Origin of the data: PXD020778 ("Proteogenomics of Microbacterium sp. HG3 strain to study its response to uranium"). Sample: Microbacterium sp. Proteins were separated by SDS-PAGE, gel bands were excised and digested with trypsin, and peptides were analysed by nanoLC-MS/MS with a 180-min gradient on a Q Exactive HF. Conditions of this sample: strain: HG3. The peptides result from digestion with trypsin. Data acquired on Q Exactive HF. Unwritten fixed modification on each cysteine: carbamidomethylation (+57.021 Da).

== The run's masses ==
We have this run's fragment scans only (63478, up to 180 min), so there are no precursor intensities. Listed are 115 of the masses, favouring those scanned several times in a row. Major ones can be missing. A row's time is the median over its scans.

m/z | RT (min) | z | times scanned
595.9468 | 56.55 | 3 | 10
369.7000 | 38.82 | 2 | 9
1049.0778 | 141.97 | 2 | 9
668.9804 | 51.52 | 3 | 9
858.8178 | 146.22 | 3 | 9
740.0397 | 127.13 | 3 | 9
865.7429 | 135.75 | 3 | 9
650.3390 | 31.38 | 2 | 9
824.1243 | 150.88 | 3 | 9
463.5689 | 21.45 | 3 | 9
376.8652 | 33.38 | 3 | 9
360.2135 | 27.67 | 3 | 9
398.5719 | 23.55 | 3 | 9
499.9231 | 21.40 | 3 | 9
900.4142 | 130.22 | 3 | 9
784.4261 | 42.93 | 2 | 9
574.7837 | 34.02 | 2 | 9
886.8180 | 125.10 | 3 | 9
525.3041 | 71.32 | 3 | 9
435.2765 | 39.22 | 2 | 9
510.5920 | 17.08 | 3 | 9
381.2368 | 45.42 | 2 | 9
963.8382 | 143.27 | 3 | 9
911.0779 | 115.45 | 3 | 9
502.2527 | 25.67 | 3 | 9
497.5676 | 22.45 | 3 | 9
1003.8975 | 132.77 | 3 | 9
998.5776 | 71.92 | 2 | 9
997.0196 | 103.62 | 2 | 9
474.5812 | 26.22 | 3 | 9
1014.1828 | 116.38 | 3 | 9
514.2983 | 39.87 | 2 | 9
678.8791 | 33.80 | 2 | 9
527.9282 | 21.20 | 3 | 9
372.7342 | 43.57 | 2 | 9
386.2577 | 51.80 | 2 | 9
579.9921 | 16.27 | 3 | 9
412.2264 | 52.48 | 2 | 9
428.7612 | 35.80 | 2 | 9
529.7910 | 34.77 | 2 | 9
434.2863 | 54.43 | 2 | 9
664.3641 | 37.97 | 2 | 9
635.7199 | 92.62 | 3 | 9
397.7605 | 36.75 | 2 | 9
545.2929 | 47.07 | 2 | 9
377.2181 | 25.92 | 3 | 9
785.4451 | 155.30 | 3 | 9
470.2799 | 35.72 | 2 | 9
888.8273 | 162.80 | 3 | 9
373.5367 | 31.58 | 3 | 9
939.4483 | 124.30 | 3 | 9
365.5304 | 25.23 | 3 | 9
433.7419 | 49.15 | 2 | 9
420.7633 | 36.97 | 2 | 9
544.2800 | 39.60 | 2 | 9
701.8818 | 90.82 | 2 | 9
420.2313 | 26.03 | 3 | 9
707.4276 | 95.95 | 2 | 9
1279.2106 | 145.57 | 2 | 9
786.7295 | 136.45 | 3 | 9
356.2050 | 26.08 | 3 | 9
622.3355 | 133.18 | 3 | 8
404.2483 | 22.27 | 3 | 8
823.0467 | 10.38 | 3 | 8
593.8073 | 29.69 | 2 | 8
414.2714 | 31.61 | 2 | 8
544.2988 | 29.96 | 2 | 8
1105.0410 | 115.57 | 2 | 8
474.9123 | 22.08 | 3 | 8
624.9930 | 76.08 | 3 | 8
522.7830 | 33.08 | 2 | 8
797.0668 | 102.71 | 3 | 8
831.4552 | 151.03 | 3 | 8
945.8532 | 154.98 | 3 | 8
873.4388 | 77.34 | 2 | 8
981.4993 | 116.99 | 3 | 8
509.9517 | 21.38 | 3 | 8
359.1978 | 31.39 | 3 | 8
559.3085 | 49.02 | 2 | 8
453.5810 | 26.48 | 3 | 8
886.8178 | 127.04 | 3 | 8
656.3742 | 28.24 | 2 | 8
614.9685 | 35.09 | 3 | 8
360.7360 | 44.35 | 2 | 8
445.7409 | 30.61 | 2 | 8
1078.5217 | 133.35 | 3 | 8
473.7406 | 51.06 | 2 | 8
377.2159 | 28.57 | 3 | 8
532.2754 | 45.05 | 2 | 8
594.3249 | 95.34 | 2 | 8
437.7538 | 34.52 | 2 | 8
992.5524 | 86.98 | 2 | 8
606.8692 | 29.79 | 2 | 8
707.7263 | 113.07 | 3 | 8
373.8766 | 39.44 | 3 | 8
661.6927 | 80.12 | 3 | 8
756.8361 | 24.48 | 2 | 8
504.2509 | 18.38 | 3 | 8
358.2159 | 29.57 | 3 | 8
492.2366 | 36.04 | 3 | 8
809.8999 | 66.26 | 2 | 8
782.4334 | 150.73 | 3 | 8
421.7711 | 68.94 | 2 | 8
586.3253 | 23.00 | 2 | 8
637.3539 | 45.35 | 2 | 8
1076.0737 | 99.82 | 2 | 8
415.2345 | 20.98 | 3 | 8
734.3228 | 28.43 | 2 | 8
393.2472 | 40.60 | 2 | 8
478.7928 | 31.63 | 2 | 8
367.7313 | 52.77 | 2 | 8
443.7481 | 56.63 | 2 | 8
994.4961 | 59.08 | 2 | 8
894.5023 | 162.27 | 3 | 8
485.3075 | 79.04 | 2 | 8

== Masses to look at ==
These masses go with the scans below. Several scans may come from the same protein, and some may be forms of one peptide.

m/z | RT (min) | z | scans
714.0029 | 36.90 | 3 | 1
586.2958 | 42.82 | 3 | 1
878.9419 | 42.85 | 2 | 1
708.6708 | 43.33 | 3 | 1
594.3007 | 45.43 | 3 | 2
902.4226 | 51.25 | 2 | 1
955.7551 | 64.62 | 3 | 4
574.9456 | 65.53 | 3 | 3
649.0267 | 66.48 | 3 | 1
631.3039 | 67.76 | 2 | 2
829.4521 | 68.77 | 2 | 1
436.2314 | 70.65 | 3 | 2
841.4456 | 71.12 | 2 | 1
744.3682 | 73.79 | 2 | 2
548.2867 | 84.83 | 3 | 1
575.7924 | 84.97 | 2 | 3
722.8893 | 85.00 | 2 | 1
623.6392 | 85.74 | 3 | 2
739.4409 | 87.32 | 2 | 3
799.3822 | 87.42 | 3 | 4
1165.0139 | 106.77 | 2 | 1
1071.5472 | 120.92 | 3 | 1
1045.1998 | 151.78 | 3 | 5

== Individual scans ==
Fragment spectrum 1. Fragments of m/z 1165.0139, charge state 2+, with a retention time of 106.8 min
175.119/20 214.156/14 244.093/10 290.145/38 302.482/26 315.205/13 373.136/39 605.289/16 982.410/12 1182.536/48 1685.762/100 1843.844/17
Leading candidate: QDEIGTPFCVTVDFDSLDDR, 90%
What each peak is: y1 175.119, b2 244.093, y2 290.145, b3 373.136, y5 605.289, y8 982.410, y10 1182.536, y14 1685.762, y16 1843.844

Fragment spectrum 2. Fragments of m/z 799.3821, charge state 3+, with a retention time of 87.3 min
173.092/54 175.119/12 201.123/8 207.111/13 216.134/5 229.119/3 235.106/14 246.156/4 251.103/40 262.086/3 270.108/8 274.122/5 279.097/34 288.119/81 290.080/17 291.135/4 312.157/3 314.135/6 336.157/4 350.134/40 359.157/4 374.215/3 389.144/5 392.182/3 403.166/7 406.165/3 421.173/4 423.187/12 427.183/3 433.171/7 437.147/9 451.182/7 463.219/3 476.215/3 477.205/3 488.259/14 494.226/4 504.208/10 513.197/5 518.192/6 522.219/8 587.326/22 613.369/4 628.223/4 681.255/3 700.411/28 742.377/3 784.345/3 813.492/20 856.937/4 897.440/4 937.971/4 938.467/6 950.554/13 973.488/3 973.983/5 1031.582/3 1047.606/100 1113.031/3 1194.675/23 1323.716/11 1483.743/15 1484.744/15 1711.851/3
Leading candidate: TADYAYDICEFPHLIVNQAR, 99%
What each peak is: b2 173.092, y1 175.119, internal DI-CO 201.123, internal YA-CO 207.111, internal DI 229.119, internal YA 235.106, y2 246.156, internal DY-CO 251.103, internal CE-CO 262.086, b3-H2O 270.108, internal IC 274.122, internal DY 279.097, b3 288.119, internal CE 290.080, internal ADY 350.134, y3 374.215, internal YDI 392.182, internal ICE 403.166, internal ADYA 421.173, a4 423.187, b4-H2O 433.171, internal CEF 437.147, b4 451.182, internal AYDI 463.219, y4 488.259, a5 494.226, b5-H2O 504.208, internal DYAY 513.197, internal DICE 518.192, b5 522.219, y5 587.326, y6 700.411, y12++ 742.377, y7 813.492, y15++ 937.971, y15++ isotope 938.467, y8 950.554, y16++ 973.488, y16++ isotope 973.983, y9 1047.606, y10 1194.675, y11 1323.716, y12 1483.743, y12 isotope 1484.744, y14 1711.851

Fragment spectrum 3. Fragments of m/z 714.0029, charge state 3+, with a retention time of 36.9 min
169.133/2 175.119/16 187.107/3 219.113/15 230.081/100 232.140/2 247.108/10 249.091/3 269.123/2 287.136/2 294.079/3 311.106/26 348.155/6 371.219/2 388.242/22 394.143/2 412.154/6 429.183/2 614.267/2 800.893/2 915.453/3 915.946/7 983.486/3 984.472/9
Leading candidate: YM[Oxidation]TQGIDVSQPVCAADGRR, 90%
What each peak is: y1 175.119, b2-CH4SO 247.108, internal TQG-H2O 269.123, internal TQG 287.136, b2 311.106, b3-CH4SO 348.155, y3-NH3 371.219, y3 388.242, b3-H2O 394.143, b3 412.154, y15++ 800.893, y17++ 915.453, y9-H2O 983.486, y9-NH3 984.472

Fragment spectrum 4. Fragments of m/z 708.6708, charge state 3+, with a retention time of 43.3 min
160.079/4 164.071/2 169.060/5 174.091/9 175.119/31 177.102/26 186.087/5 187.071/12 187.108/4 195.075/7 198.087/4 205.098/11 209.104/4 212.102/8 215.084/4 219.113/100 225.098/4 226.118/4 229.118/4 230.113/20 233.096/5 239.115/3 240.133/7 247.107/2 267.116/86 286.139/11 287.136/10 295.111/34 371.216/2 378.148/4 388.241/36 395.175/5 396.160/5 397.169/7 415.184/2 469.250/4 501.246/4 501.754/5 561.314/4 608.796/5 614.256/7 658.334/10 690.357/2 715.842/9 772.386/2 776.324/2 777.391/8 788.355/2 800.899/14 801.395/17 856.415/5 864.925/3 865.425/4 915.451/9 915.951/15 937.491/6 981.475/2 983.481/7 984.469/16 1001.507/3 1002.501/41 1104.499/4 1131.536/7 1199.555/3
Against scan 3, the neutral mass is about 16.00 Da lighter. The peaks in common include that scan's y1, y3, y15++ and y17++. Moved by the same mass: that scan's b2 to 295.111, b3 to 396.160.
Leading candidate: YMTQGIDVSQPVCAADGRR, 99%
What each peak is: y1 175.119, internal QG 186.087, internal AD 187.071, internal VS 187.108, internal MT-CO 205.098, internal TQ-H2O 212.102, internal MT-H2O 215.084, internal QP 226.118, internal ID 229.118, internal TQ 230.113, internal MT 233.096, a2 267.116, internal GID 286.139, internal TQG 287.136, b2 295.111, y3-NH3 371.216, b3-H2O 378.148, y3 388.241, b3 396.160, y9++ 501.246, y11++ 608.796, internal PVCAAD 614.256, y12++ 658.334, y13++ 715.842, y14++ 772.386, y7-NH3 788.355, y15++ 800.899, y15++ isotope 801.395, y16-NH3++ 856.415, y16++ 864.925, y16++ isotope 865.425, y17++ 915.451, y17++ isotope 915.951, y9-H2O 983.481, y9-NH3 984.469, y11-NH3 1199.555

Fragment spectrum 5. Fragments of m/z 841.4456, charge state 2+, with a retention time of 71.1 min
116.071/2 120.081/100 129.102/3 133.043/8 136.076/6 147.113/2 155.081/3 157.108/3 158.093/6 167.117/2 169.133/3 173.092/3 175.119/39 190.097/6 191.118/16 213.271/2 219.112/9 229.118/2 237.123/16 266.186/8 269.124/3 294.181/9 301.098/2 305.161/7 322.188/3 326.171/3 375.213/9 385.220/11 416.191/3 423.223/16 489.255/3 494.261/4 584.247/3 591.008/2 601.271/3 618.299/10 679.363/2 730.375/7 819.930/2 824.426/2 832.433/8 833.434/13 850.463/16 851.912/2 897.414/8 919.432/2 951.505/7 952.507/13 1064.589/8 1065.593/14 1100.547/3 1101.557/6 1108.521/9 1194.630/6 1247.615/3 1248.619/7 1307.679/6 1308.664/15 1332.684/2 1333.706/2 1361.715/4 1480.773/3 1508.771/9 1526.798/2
Leading candidate: AFRNEITPGNFIFR, 99%
What each peak is: immonium F 120.081, internal PG 155.081, y1-H2O 157.108, y1-NH3 158.093, y1 175.119, a2 191.118, b2 219.112, internal PGN 269.124, y2-NH3 305.161, y2 322.188, b3 375.213, internal PGNF 416.191, b4 489.255, b5-NH3 601.271, b5 618.299, y5-NH3 679.363, b7 832.433, y7-NH3 833.434, y7 850.463, y8 951.505, y9 1064.589, b10 1100.547, b11 1247.615, y11 1307.679

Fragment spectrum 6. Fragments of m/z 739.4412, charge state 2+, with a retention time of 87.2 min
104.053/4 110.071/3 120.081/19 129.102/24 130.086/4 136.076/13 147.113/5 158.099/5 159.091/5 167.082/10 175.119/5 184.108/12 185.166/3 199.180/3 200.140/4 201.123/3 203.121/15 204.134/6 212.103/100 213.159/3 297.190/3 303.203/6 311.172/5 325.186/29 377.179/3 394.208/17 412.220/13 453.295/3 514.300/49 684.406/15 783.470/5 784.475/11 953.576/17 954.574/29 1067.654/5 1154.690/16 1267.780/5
Leading candidate: PNLSIGIVGLPNVGK, 99%
What each peak is: y1-H2O 129.102, y1-NH3 130.086, y1 147.113, a2 184.108, internal IV-CO 185.166, internal LS 201.123, y2 204.134, b2 212.103, internal IV 213.159, a3 297.190, y3 303.203, internal PNV 311.172, b3 325.186, b4-H2O 394.208, b4 412.220, y5 514.300, y7 684.406, y8 783.470, y10 953.576

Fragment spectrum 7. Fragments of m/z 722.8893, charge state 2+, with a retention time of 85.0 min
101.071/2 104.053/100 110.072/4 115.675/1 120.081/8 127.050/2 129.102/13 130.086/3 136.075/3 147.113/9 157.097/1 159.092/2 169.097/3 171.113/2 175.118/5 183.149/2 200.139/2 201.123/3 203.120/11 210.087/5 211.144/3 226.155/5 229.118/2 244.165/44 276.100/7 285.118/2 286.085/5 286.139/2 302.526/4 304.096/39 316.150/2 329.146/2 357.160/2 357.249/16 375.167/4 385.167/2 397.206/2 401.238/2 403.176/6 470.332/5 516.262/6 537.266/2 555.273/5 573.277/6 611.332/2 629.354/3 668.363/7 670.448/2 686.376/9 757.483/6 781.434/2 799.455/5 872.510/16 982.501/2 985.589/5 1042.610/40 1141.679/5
Leading candidate: GDMVGLDSSIILPK, 99%
What each peak is: immonium M 104.053, y1-H2O 129.102, y1-NH3 130.086, y1 147.113, internal VG 157.097, internal GL 171.113, internal LP-CO 183.149, internal SI 201.123, internal LP 211.144, y2-H2O 226.155, internal LD 229.118, y2 244.165, a3 276.100, b3-H2O 286.085, internal GLD 286.139, b3 304.096, internal LDS 316.150, y3 357.249, internal SSII 401.238, y4 470.332, y6 670.448, y7 757.483, y8 872.510, y9 985.589, y10 1042.610, y11 1141.679

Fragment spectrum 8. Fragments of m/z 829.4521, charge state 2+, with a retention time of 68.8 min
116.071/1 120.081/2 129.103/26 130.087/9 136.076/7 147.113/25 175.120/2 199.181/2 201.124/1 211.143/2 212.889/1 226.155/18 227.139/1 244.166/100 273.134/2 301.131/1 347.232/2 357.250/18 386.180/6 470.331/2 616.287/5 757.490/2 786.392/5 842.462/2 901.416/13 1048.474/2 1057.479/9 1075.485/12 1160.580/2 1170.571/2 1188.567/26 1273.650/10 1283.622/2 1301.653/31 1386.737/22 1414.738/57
Compared with scan 7, the neutral mass is about 213.13 Da heavier. Shared peaks include that scan's y1, y2, y3, y4 and y7.
Leading candidate: GRGDMVGLDSSIILPK, 99%
What each peak is: y1-H2O 129.103, y1-NH3 130.087, y1 147.113, internal SI 201.124, internal LP 211.143, y2-H2O 226.155, y2-NH3 227.139, y2 244.166, y3 357.250, b4 386.180, y4 470.331, b6 616.287, y7 757.490, b8 786.392, b9 901.416, b11-H2O 1057.479, b11 1075.485, a12 1160.580, b12 1188.567, a13 1273.650, b13 1301.653, a14 1386.737, b14 1414.738

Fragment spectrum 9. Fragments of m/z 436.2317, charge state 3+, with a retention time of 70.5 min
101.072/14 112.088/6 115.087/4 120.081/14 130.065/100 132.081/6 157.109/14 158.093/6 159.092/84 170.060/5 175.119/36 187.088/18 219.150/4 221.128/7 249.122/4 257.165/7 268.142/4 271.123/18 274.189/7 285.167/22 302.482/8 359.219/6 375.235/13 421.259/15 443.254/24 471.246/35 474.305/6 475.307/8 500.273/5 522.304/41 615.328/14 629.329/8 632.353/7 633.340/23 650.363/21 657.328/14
Leading candidate: RQWWQTFVR, 99%
What each peak is: immonium Q 101.072, immonium R-NH3 112.088, immonium F 120.081, y1-H2O 157.109, y1-NH3 158.093, immonium W 159.092, y1 175.119, internal TF-CO 221.128, internal TF 249.122, y2-NH3 257.165, b2-NH3 268.142, y2 274.189, b2 285.167, y3 421.259, a3 443.254, b3 471.246, y4 522.304, a4 629.329, y5-H2O 632.353, y5-NH3 633.340, y5 650.363, b4 657.328

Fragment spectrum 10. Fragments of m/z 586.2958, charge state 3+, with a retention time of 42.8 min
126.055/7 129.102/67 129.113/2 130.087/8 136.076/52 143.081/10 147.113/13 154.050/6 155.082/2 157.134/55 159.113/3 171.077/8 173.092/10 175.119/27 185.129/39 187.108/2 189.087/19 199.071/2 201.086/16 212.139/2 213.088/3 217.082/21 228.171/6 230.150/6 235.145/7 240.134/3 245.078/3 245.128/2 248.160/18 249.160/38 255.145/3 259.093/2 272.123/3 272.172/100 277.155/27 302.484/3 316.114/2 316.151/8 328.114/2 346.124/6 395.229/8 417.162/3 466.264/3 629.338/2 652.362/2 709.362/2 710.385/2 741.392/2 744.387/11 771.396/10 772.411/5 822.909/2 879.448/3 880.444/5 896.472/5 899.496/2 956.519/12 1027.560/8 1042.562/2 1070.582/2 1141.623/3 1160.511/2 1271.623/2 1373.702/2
Leading candidate: IAAETDEAGKSAFAFTK, 99%
What each peak is: y1-H2O 129.102, y1-NH3 130.087, y1 147.113, a2 157.134, b2 185.129, a3 228.171, y2-H2O 230.150, y2 248.160, internal AAE 272.123, internal DEA 316.114, internal ETD-H2O 328.114, internal ETD 346.124, y3 395.229, internal AETD 417.162, y4 466.264, y7 771.396, y8 899.496, y9 956.519, y10 1027.560, y12 1271.623

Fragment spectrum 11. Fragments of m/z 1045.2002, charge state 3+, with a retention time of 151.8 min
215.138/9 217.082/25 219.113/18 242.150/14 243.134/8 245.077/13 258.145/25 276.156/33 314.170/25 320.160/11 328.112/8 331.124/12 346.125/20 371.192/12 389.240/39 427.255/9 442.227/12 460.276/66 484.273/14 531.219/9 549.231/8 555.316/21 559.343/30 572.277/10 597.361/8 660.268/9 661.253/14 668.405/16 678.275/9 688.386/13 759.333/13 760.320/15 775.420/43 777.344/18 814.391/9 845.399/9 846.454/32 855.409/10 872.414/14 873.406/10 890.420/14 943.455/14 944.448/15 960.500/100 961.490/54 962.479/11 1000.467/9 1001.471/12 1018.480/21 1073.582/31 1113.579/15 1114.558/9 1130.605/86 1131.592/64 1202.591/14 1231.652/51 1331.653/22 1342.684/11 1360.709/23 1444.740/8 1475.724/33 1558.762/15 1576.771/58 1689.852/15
Leading candidate: AFTNDEVLAGLAELITDETGINASEVALEK, 99%
What each peak is: internal IT 215.138, internal TD 217.082, b2 219.113, internal LAG 242.150, internal EL 243.134, internal DE 245.077, y2-H2O 258.145, y2 276.156, internal LAE 314.170, b3 320.160, internal TDE-H2O 328.112, internal TND 331.124, internal TDE 346.125, internal GLAE 371.192, y3 389.240, internal LAEL 427.255, y4 460.276, b5-H2O 531.219, b5 549.231, y5 559.343, b6-H2O 660.268, b6-NH3 661.253, b6 678.275, y6 688.386, b7-H2O 759.333, b7-NH3 760.320, y7 775.420, b7 777.344, y8 846.454, b8-H2O 872.414, b8-NH3 873.406, b8 890.420, b9-H2O 943.455, y9 960.500, b10-H2O 1000.467, b10 1018.480, y10 1073.582, y11 1130.605, y12 1231.652, b13 1331.653, y13-H2O 1342.684, y13 1360.709, b14 1444.740, y14 1475.724, y15-H2O 1558.762, y15 1576.771, y16 1689.852

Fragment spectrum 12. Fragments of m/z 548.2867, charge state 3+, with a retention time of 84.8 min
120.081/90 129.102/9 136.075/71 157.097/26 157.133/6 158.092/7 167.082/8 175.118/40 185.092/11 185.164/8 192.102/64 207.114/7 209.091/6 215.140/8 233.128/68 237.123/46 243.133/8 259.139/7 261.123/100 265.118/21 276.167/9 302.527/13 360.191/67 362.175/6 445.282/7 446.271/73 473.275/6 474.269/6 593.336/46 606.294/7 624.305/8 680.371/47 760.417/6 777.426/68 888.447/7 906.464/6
Leading candidate: YTPYVIEPSFGLTR, 99%
What each peak is: immonium F 120.081, immonium Y 136.075, internal PS-CO 157.097, y1-NH3 158.092, internal PS-H2O 167.082, y1 175.118, internal PS 185.092, internal LT 215.140, internal PY-CO 233.128, a2 237.123, internal IE 243.133, y2-NH3 259.139, internal PY 261.123, b2 265.118, y2 276.167, internal PYV 360.191, b3 362.175, y4 446.271, internal PYVI 473.275, y5 593.336, b5-H2O 606.294, b5 624.305, y6 680.371, y7 777.426, y8-H2O 888.447, y8 906.464

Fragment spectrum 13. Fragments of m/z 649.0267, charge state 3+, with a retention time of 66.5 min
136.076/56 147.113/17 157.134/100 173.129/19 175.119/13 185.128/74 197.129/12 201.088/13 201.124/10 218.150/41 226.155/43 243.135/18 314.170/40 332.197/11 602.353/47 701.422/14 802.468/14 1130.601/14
Leading candidate: LAELYPKGGDVTVGDLVAK, 90%
What each peak is: immonium Y 136.076, y1 147.113, a2 157.134, b2 185.128, internal AE 201.088, y2-NH3 201.124, y2 218.150, internal PK 226.155, internal EL 243.135, b3 314.170, y6 602.353, y7 701.422, y8 802.468, y12 1130.601

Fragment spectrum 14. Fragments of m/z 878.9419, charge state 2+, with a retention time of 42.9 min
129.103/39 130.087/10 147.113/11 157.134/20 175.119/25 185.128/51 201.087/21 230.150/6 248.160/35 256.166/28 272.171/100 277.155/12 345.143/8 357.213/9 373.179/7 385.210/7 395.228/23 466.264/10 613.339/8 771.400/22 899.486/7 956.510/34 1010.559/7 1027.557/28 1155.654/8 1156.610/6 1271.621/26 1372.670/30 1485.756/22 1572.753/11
The same neutral mass as scan 10, in a different charge state and at about the same time. Shared peaks include that scan's y2, y3, y4, y7, y8, y9, y10 and y12.
Leading candidate: IAAETDEAGKSAFAFTK, 99%
What each peak is: y1-H2O 129.103, y1-NH3 130.087, y1 147.113, a2 157.134, b2 185.128, internal AE 201.087, y2-H2O 230.150, y2 248.160, b3 256.166, a4 357.213, b4 385.210, y3 395.228, y4 466.264, y5 613.339, y7 771.400, y8 899.486, y9 956.510, y10 1027.557, y11 1156.610, y12 1271.621, y13 1372.670, y15 1572.753

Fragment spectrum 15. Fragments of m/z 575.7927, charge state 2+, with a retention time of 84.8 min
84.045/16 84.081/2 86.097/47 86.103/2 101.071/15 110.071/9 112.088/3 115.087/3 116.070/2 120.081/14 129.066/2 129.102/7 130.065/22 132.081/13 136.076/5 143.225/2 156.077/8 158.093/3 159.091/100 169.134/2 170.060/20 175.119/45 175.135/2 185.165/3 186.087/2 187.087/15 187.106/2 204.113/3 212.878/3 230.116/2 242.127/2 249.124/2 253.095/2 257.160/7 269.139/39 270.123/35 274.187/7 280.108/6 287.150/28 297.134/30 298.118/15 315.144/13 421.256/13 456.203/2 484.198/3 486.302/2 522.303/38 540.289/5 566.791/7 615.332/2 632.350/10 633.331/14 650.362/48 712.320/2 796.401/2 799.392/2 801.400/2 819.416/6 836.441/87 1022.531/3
Relative to scan 9, the neutral mass is about 156.10 Da lighter. Recurring here: scan 9's y1, y2, y3, y4 and y5. Shifted by that mass: that scan's b3 to 315.144 (b2 here).
Leading candidate: QWWQTFVR, 99%
What each peak is: immonium Q-NH3 84.045, a1 101.071, immonium R-NH3 112.088, immonium F 120.081, y1-NH3 158.093, immonium W 159.091, y1 175.119, internal TF 249.124, y2-NH3 257.160, y2 274.187, a2 287.150, b2-H2O 297.134, b2-NH3 298.118, b2 315.144, y3 421.256, b3-NH3 484.198, y4 522.303, precursor-H2O++ 566.791, y5-H2O 632.350, y5-NH3 633.331, y5 650.362, b5-H2O 712.320, y6-NH3 819.416, y6 836.441

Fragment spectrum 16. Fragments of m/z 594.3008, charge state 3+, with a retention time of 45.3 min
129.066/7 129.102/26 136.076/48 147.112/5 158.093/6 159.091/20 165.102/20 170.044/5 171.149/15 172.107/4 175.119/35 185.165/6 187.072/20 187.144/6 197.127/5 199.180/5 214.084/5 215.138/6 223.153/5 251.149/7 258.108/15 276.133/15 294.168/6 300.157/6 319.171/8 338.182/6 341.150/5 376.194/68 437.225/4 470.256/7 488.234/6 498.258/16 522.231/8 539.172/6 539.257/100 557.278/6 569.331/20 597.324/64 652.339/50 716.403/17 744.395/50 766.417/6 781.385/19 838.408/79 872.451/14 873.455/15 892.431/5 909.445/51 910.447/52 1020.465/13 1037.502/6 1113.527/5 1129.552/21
Leading candidate: HRGFVFQAGEIYGGSR, 99%
What each peak is: internal AG 129.066, immonium Y 136.076, y1-NH3 158.093, y1 175.119, internal GE 187.072, internal AGE 258.108, internal FQ 276.133, b2 294.168, internal GEI 300.157, y3 319.171, y4 376.194, b4 498.258, y5-NH3 522.231, y5 539.257, a5 569.331, b5 597.324, y6 652.339, a6 716.403, b6 744.395, y7 781.385, y8 838.408, b7 872.451, b7 isotope 873.455, y9 909.445, y9 isotope 910.447, y10-NH3 1020.465, y10 1037.502, b10 1129.552

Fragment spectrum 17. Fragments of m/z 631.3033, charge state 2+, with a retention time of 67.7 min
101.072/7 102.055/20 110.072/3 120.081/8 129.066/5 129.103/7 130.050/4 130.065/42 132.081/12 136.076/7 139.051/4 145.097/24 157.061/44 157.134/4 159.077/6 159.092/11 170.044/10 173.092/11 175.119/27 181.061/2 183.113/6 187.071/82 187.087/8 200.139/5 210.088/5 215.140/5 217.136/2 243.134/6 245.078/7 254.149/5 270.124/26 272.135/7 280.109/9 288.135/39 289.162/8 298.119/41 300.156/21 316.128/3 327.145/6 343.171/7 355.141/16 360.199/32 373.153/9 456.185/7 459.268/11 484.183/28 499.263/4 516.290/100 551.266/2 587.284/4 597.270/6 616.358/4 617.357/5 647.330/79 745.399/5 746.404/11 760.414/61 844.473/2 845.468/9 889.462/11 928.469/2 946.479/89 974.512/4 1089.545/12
Leading candidate: EWGELMGVANR, 99%
What each peak is: a1 102.055, internal GE-CO 159.077, immonium W 159.092, y1 175.119, internal GE 187.071, internal EL-CO 215.140, internal EL 243.134, y2-NH3 272.135, a2 288.135, y2 289.162, b2-H2O 298.119, internal GEL 300.156, b2 316.128, y3-NH3 343.171, b3-H2O 355.141, y3 360.199, b3 373.153, y4 459.268, b4-H2O 484.183, y5-NH3 499.263, y5 516.290, b5-H2O 597.270, y6 647.330, y7 760.414, y8 889.462, y9-H2O 928.469, y9 946.479

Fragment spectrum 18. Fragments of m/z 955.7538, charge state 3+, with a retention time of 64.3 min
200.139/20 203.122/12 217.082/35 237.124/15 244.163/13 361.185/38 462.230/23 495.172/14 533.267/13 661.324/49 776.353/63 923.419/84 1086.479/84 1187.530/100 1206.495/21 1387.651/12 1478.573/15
Leading candidate: TDYDLSSHSEASGQSLTYFDQATGER, 90%
What each peak is: b2 217.082, y3 361.185, y4 462.230, b4 495.172, y5 533.267, y6 661.324, y7 776.353, y8 923.419, y9 1086.479, y10 1187.530, b11 1206.495, y12 1387.651

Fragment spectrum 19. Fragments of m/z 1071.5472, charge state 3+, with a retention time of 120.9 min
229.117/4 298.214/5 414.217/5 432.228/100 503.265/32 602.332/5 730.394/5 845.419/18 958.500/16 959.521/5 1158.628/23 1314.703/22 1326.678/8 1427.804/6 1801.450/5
Leading candidate: VVVDGTQKEFDSEGFFLGVSLIDQVAPGMK, 90%
What each peak is: internal ID 229.117, b3 298.214, y4-H2O 414.217, y4 432.228, y5 503.265, y6 602.332, y7 730.394, y8 845.419, y9 958.500, y11 1158.628, y13 1314.703, y14 1427.804

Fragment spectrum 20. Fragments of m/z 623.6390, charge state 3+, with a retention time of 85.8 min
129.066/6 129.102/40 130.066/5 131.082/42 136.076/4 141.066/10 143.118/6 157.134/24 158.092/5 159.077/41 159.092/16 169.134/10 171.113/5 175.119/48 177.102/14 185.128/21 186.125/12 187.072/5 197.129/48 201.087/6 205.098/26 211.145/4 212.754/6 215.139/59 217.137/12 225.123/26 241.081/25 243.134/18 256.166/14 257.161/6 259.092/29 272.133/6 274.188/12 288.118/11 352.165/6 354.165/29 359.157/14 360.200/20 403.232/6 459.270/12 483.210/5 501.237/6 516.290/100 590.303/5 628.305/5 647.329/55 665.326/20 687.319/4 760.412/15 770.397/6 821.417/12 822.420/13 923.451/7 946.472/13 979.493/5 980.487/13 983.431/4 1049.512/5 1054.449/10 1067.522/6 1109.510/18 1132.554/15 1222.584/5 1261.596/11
Against scan 17, the neutral mass is about 607.30 Da heavier. The peaks in common include scan 17's y1, y3, y4, y5, y6, y7 and y9. Shifted by that mass: that scan's b2 to 923.451 (b8 here).
Leading candidate: FGFAGKEWGELMGVANR, 90%
What each peak is: y1-NH3 158.092, immonium W 159.092, y1 175.119, a2 177.102, b2 205.098, internal AGK 257.161, y2-NH3 272.133, b3 352.165, y3 360.200, y4 459.270, y5 516.290, b6-H2O 590.303, y6 647.329, y7 760.412, b8 923.451, y9 946.472, b10 1109.510, y10 1132.554, b11 1222.584, y11 1261.596

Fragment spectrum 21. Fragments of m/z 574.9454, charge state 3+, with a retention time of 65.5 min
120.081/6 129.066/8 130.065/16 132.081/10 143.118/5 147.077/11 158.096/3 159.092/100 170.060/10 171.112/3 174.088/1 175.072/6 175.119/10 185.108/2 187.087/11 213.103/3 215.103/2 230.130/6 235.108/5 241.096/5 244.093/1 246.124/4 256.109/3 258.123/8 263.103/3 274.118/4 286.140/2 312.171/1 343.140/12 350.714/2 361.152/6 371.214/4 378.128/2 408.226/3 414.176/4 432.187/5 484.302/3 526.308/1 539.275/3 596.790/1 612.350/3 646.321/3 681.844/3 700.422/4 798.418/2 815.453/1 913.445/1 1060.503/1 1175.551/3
Leading candidate: SSWAVDFDDAGAIGRR, 99%
What each peak is: immonium F 120.081, internal AG 129.066, internal AV-CO 143.118, a2 147.077, immonium W 159.092, internal AV 171.112, b2 175.072, y1 175.119, internal VD 215.103, internal WA-CO 230.130, internal DF-CO 235.108, internal DAG 244.093, internal SW-CO 246.124, internal SW-H2O 256.109, internal WA 258.123, internal DF 263.103, internal SW 274.118, internal AVD 286.140, b3-H2O 343.140, y7++ 350.714, b3 361.152, y3-NH3 371.214, internal DFD 378.128, y8++ 408.226, b4-H2O 414.176, b4 432.187, y4-NH3 484.302, y10++ 539.275, y11++ 596.790, y12++ 646.321, y13++ 681.844, y7 700.422, y8-NH3 798.418, y8 815.453, y9-NH3 913.445, y11-NH3 1175.551

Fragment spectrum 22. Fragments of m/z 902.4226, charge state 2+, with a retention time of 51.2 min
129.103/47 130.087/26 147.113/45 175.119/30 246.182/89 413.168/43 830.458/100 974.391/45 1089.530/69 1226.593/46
Leading candidate: DDVTFHSGDPLTSADVK, 90%
What each peak is: y1-H2O 129.103, y1-NH3 130.087, y1 147.113, y2 246.182, b4-H2O 413.168, y8 830.458, b9 974.391, y11 1089.530, y12 1226.593

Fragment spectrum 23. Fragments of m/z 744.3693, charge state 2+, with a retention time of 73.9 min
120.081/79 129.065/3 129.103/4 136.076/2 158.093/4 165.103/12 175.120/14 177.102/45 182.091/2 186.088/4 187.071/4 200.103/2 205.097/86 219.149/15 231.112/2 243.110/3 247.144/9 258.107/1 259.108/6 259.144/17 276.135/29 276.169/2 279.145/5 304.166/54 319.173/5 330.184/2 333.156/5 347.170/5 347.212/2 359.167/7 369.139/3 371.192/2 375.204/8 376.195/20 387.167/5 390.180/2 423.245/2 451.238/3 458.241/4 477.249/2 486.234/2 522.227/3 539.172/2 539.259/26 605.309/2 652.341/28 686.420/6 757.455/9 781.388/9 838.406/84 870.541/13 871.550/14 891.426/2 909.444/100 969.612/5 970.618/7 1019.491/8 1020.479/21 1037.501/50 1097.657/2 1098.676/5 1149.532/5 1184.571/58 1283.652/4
Against scan 16, this peptide measures about 293.16 Da lighter. The peaks in common include that scan's y3, y4, y5, y6, y7, y8, y9 and y10. Moved by the same mass: scan 16's b4 to 205.097 (b2 here), b5 to 304.166 (b3 here), b6 to 451.238 (b4 here).
Leading candidate: GFVFQAGEIYGGSR, 99%
What each peak is: immonium F 120.081, internal AG 129.065, immonium Y 136.076, y1-NH3 158.093, y1 175.120, a2 177.102, internal GE 187.071, internal QA 200.103, b2 205.097, internal FV-CO 219.149, internal FV 247.144, internal AGE 258.107, internal FQ 276.135, a3 276.169, b3 304.166, y3 319.173, internal FQA 347.170, y4-NH3 359.167, internal AGEI 371.192, internal VFQ 375.204, y4 376.195, b4 451.238, y5-NH3 522.227, y5 539.259, y6 652.341, y7 781.388, y8 838.406, y9-H2O 891.426, y9 909.444, y10-H2O 1019.491, y10-NH3 1020.479, y10 1037.501, y11 1184.571

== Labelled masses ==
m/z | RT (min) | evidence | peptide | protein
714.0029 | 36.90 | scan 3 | YM[Oxidation]TQGIDVSQPVCAADGRR | -
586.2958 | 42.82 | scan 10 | IAAETDEAGKSAFAFTK | -
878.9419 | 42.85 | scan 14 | IAAETDEAGKSAFAFTK | -
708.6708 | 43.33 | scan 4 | YMTQGIDVSQPVCAADGRR | -
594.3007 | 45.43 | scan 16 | HRGFVFQAGEIYGGSR | Glycine--tRNA ligase (A0ACD4B4R8)
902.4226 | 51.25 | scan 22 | DDVTFHSGDPLTSADVK | ABC transporter substrate-binding protein (A0AAD3WZU6)
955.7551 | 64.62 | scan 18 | TDYDLSSHSEASGQSLTYFDQATGER | Glycine--tRNA ligase (A0ACD4B4R8)
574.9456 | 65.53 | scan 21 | SSWAVDFDDAGAIGRR | Glycine--tRNA ligase (A0ACD4B4R8)
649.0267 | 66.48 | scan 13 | LAELYPKGGDVTVGDLVAK | -
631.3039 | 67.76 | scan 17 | EWGELMGVANR | Glycine--tRNA ligase (A0ACD4B4R8)
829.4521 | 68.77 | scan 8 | GRGDMVGLDSSIILPK | Glycine--tRNA ligase (A0ACD4B4R8)
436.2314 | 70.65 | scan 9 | RQWWQTFVR | Glycine--tRNA ligase (A0ACD4B4R8)
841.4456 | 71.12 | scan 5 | AFRNEITPGNFIFR | Glycine--tRNA ligase (A0ACD4B4R8)
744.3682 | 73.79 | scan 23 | GFVFQAGEIYGGSR | Glycine--tRNA ligase (A0ACD4B4R8)
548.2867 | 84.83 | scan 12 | YTPYVIEPSFGLTR | Glycine--tRNA ligase (A0ACD4B4R8)
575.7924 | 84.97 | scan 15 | QWWQTFVR | Glycine--tRNA ligase (A0ACD4B4R8)
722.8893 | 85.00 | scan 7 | GDMVGLDSSIILPK | Glycine--tRNA ligase (A0ACD4B4R8)
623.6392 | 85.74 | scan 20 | FGFAGKEWGELMGVANR | Glycine--tRNA ligase (A0ACD4B4R8)
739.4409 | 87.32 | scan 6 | PNLSIGIVGLPNVGK | -
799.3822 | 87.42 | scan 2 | TADYAYDICEFPHLIVNQAR | -
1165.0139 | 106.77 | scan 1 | QDEIGTPFCVTVDFDSLDDR | Glycine--tRNA ligase (A0ACD4B4R8)
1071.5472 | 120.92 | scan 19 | VVVDGTQKEFDSEGFFLGVSLIDQVAPGMK | -
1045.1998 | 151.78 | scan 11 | AFTNDEVLAGLAELITDETGINASEVALEK | Acyl carrier protein (A0ACD4BAD9)

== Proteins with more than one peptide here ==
- Scans 1, 5, 7, 8, 9, 12, 15, 16, 17, 18, 20, 21 and 23: 13 peptides of Glycine--tRNA ligase (NMQ05_16380, A0ACD4B4R8, Microbacterium maritypicum). These scans cover residues 16-31, 49-73, 193-206, 273-329, 392-407 and 411-430 of its 461 residues.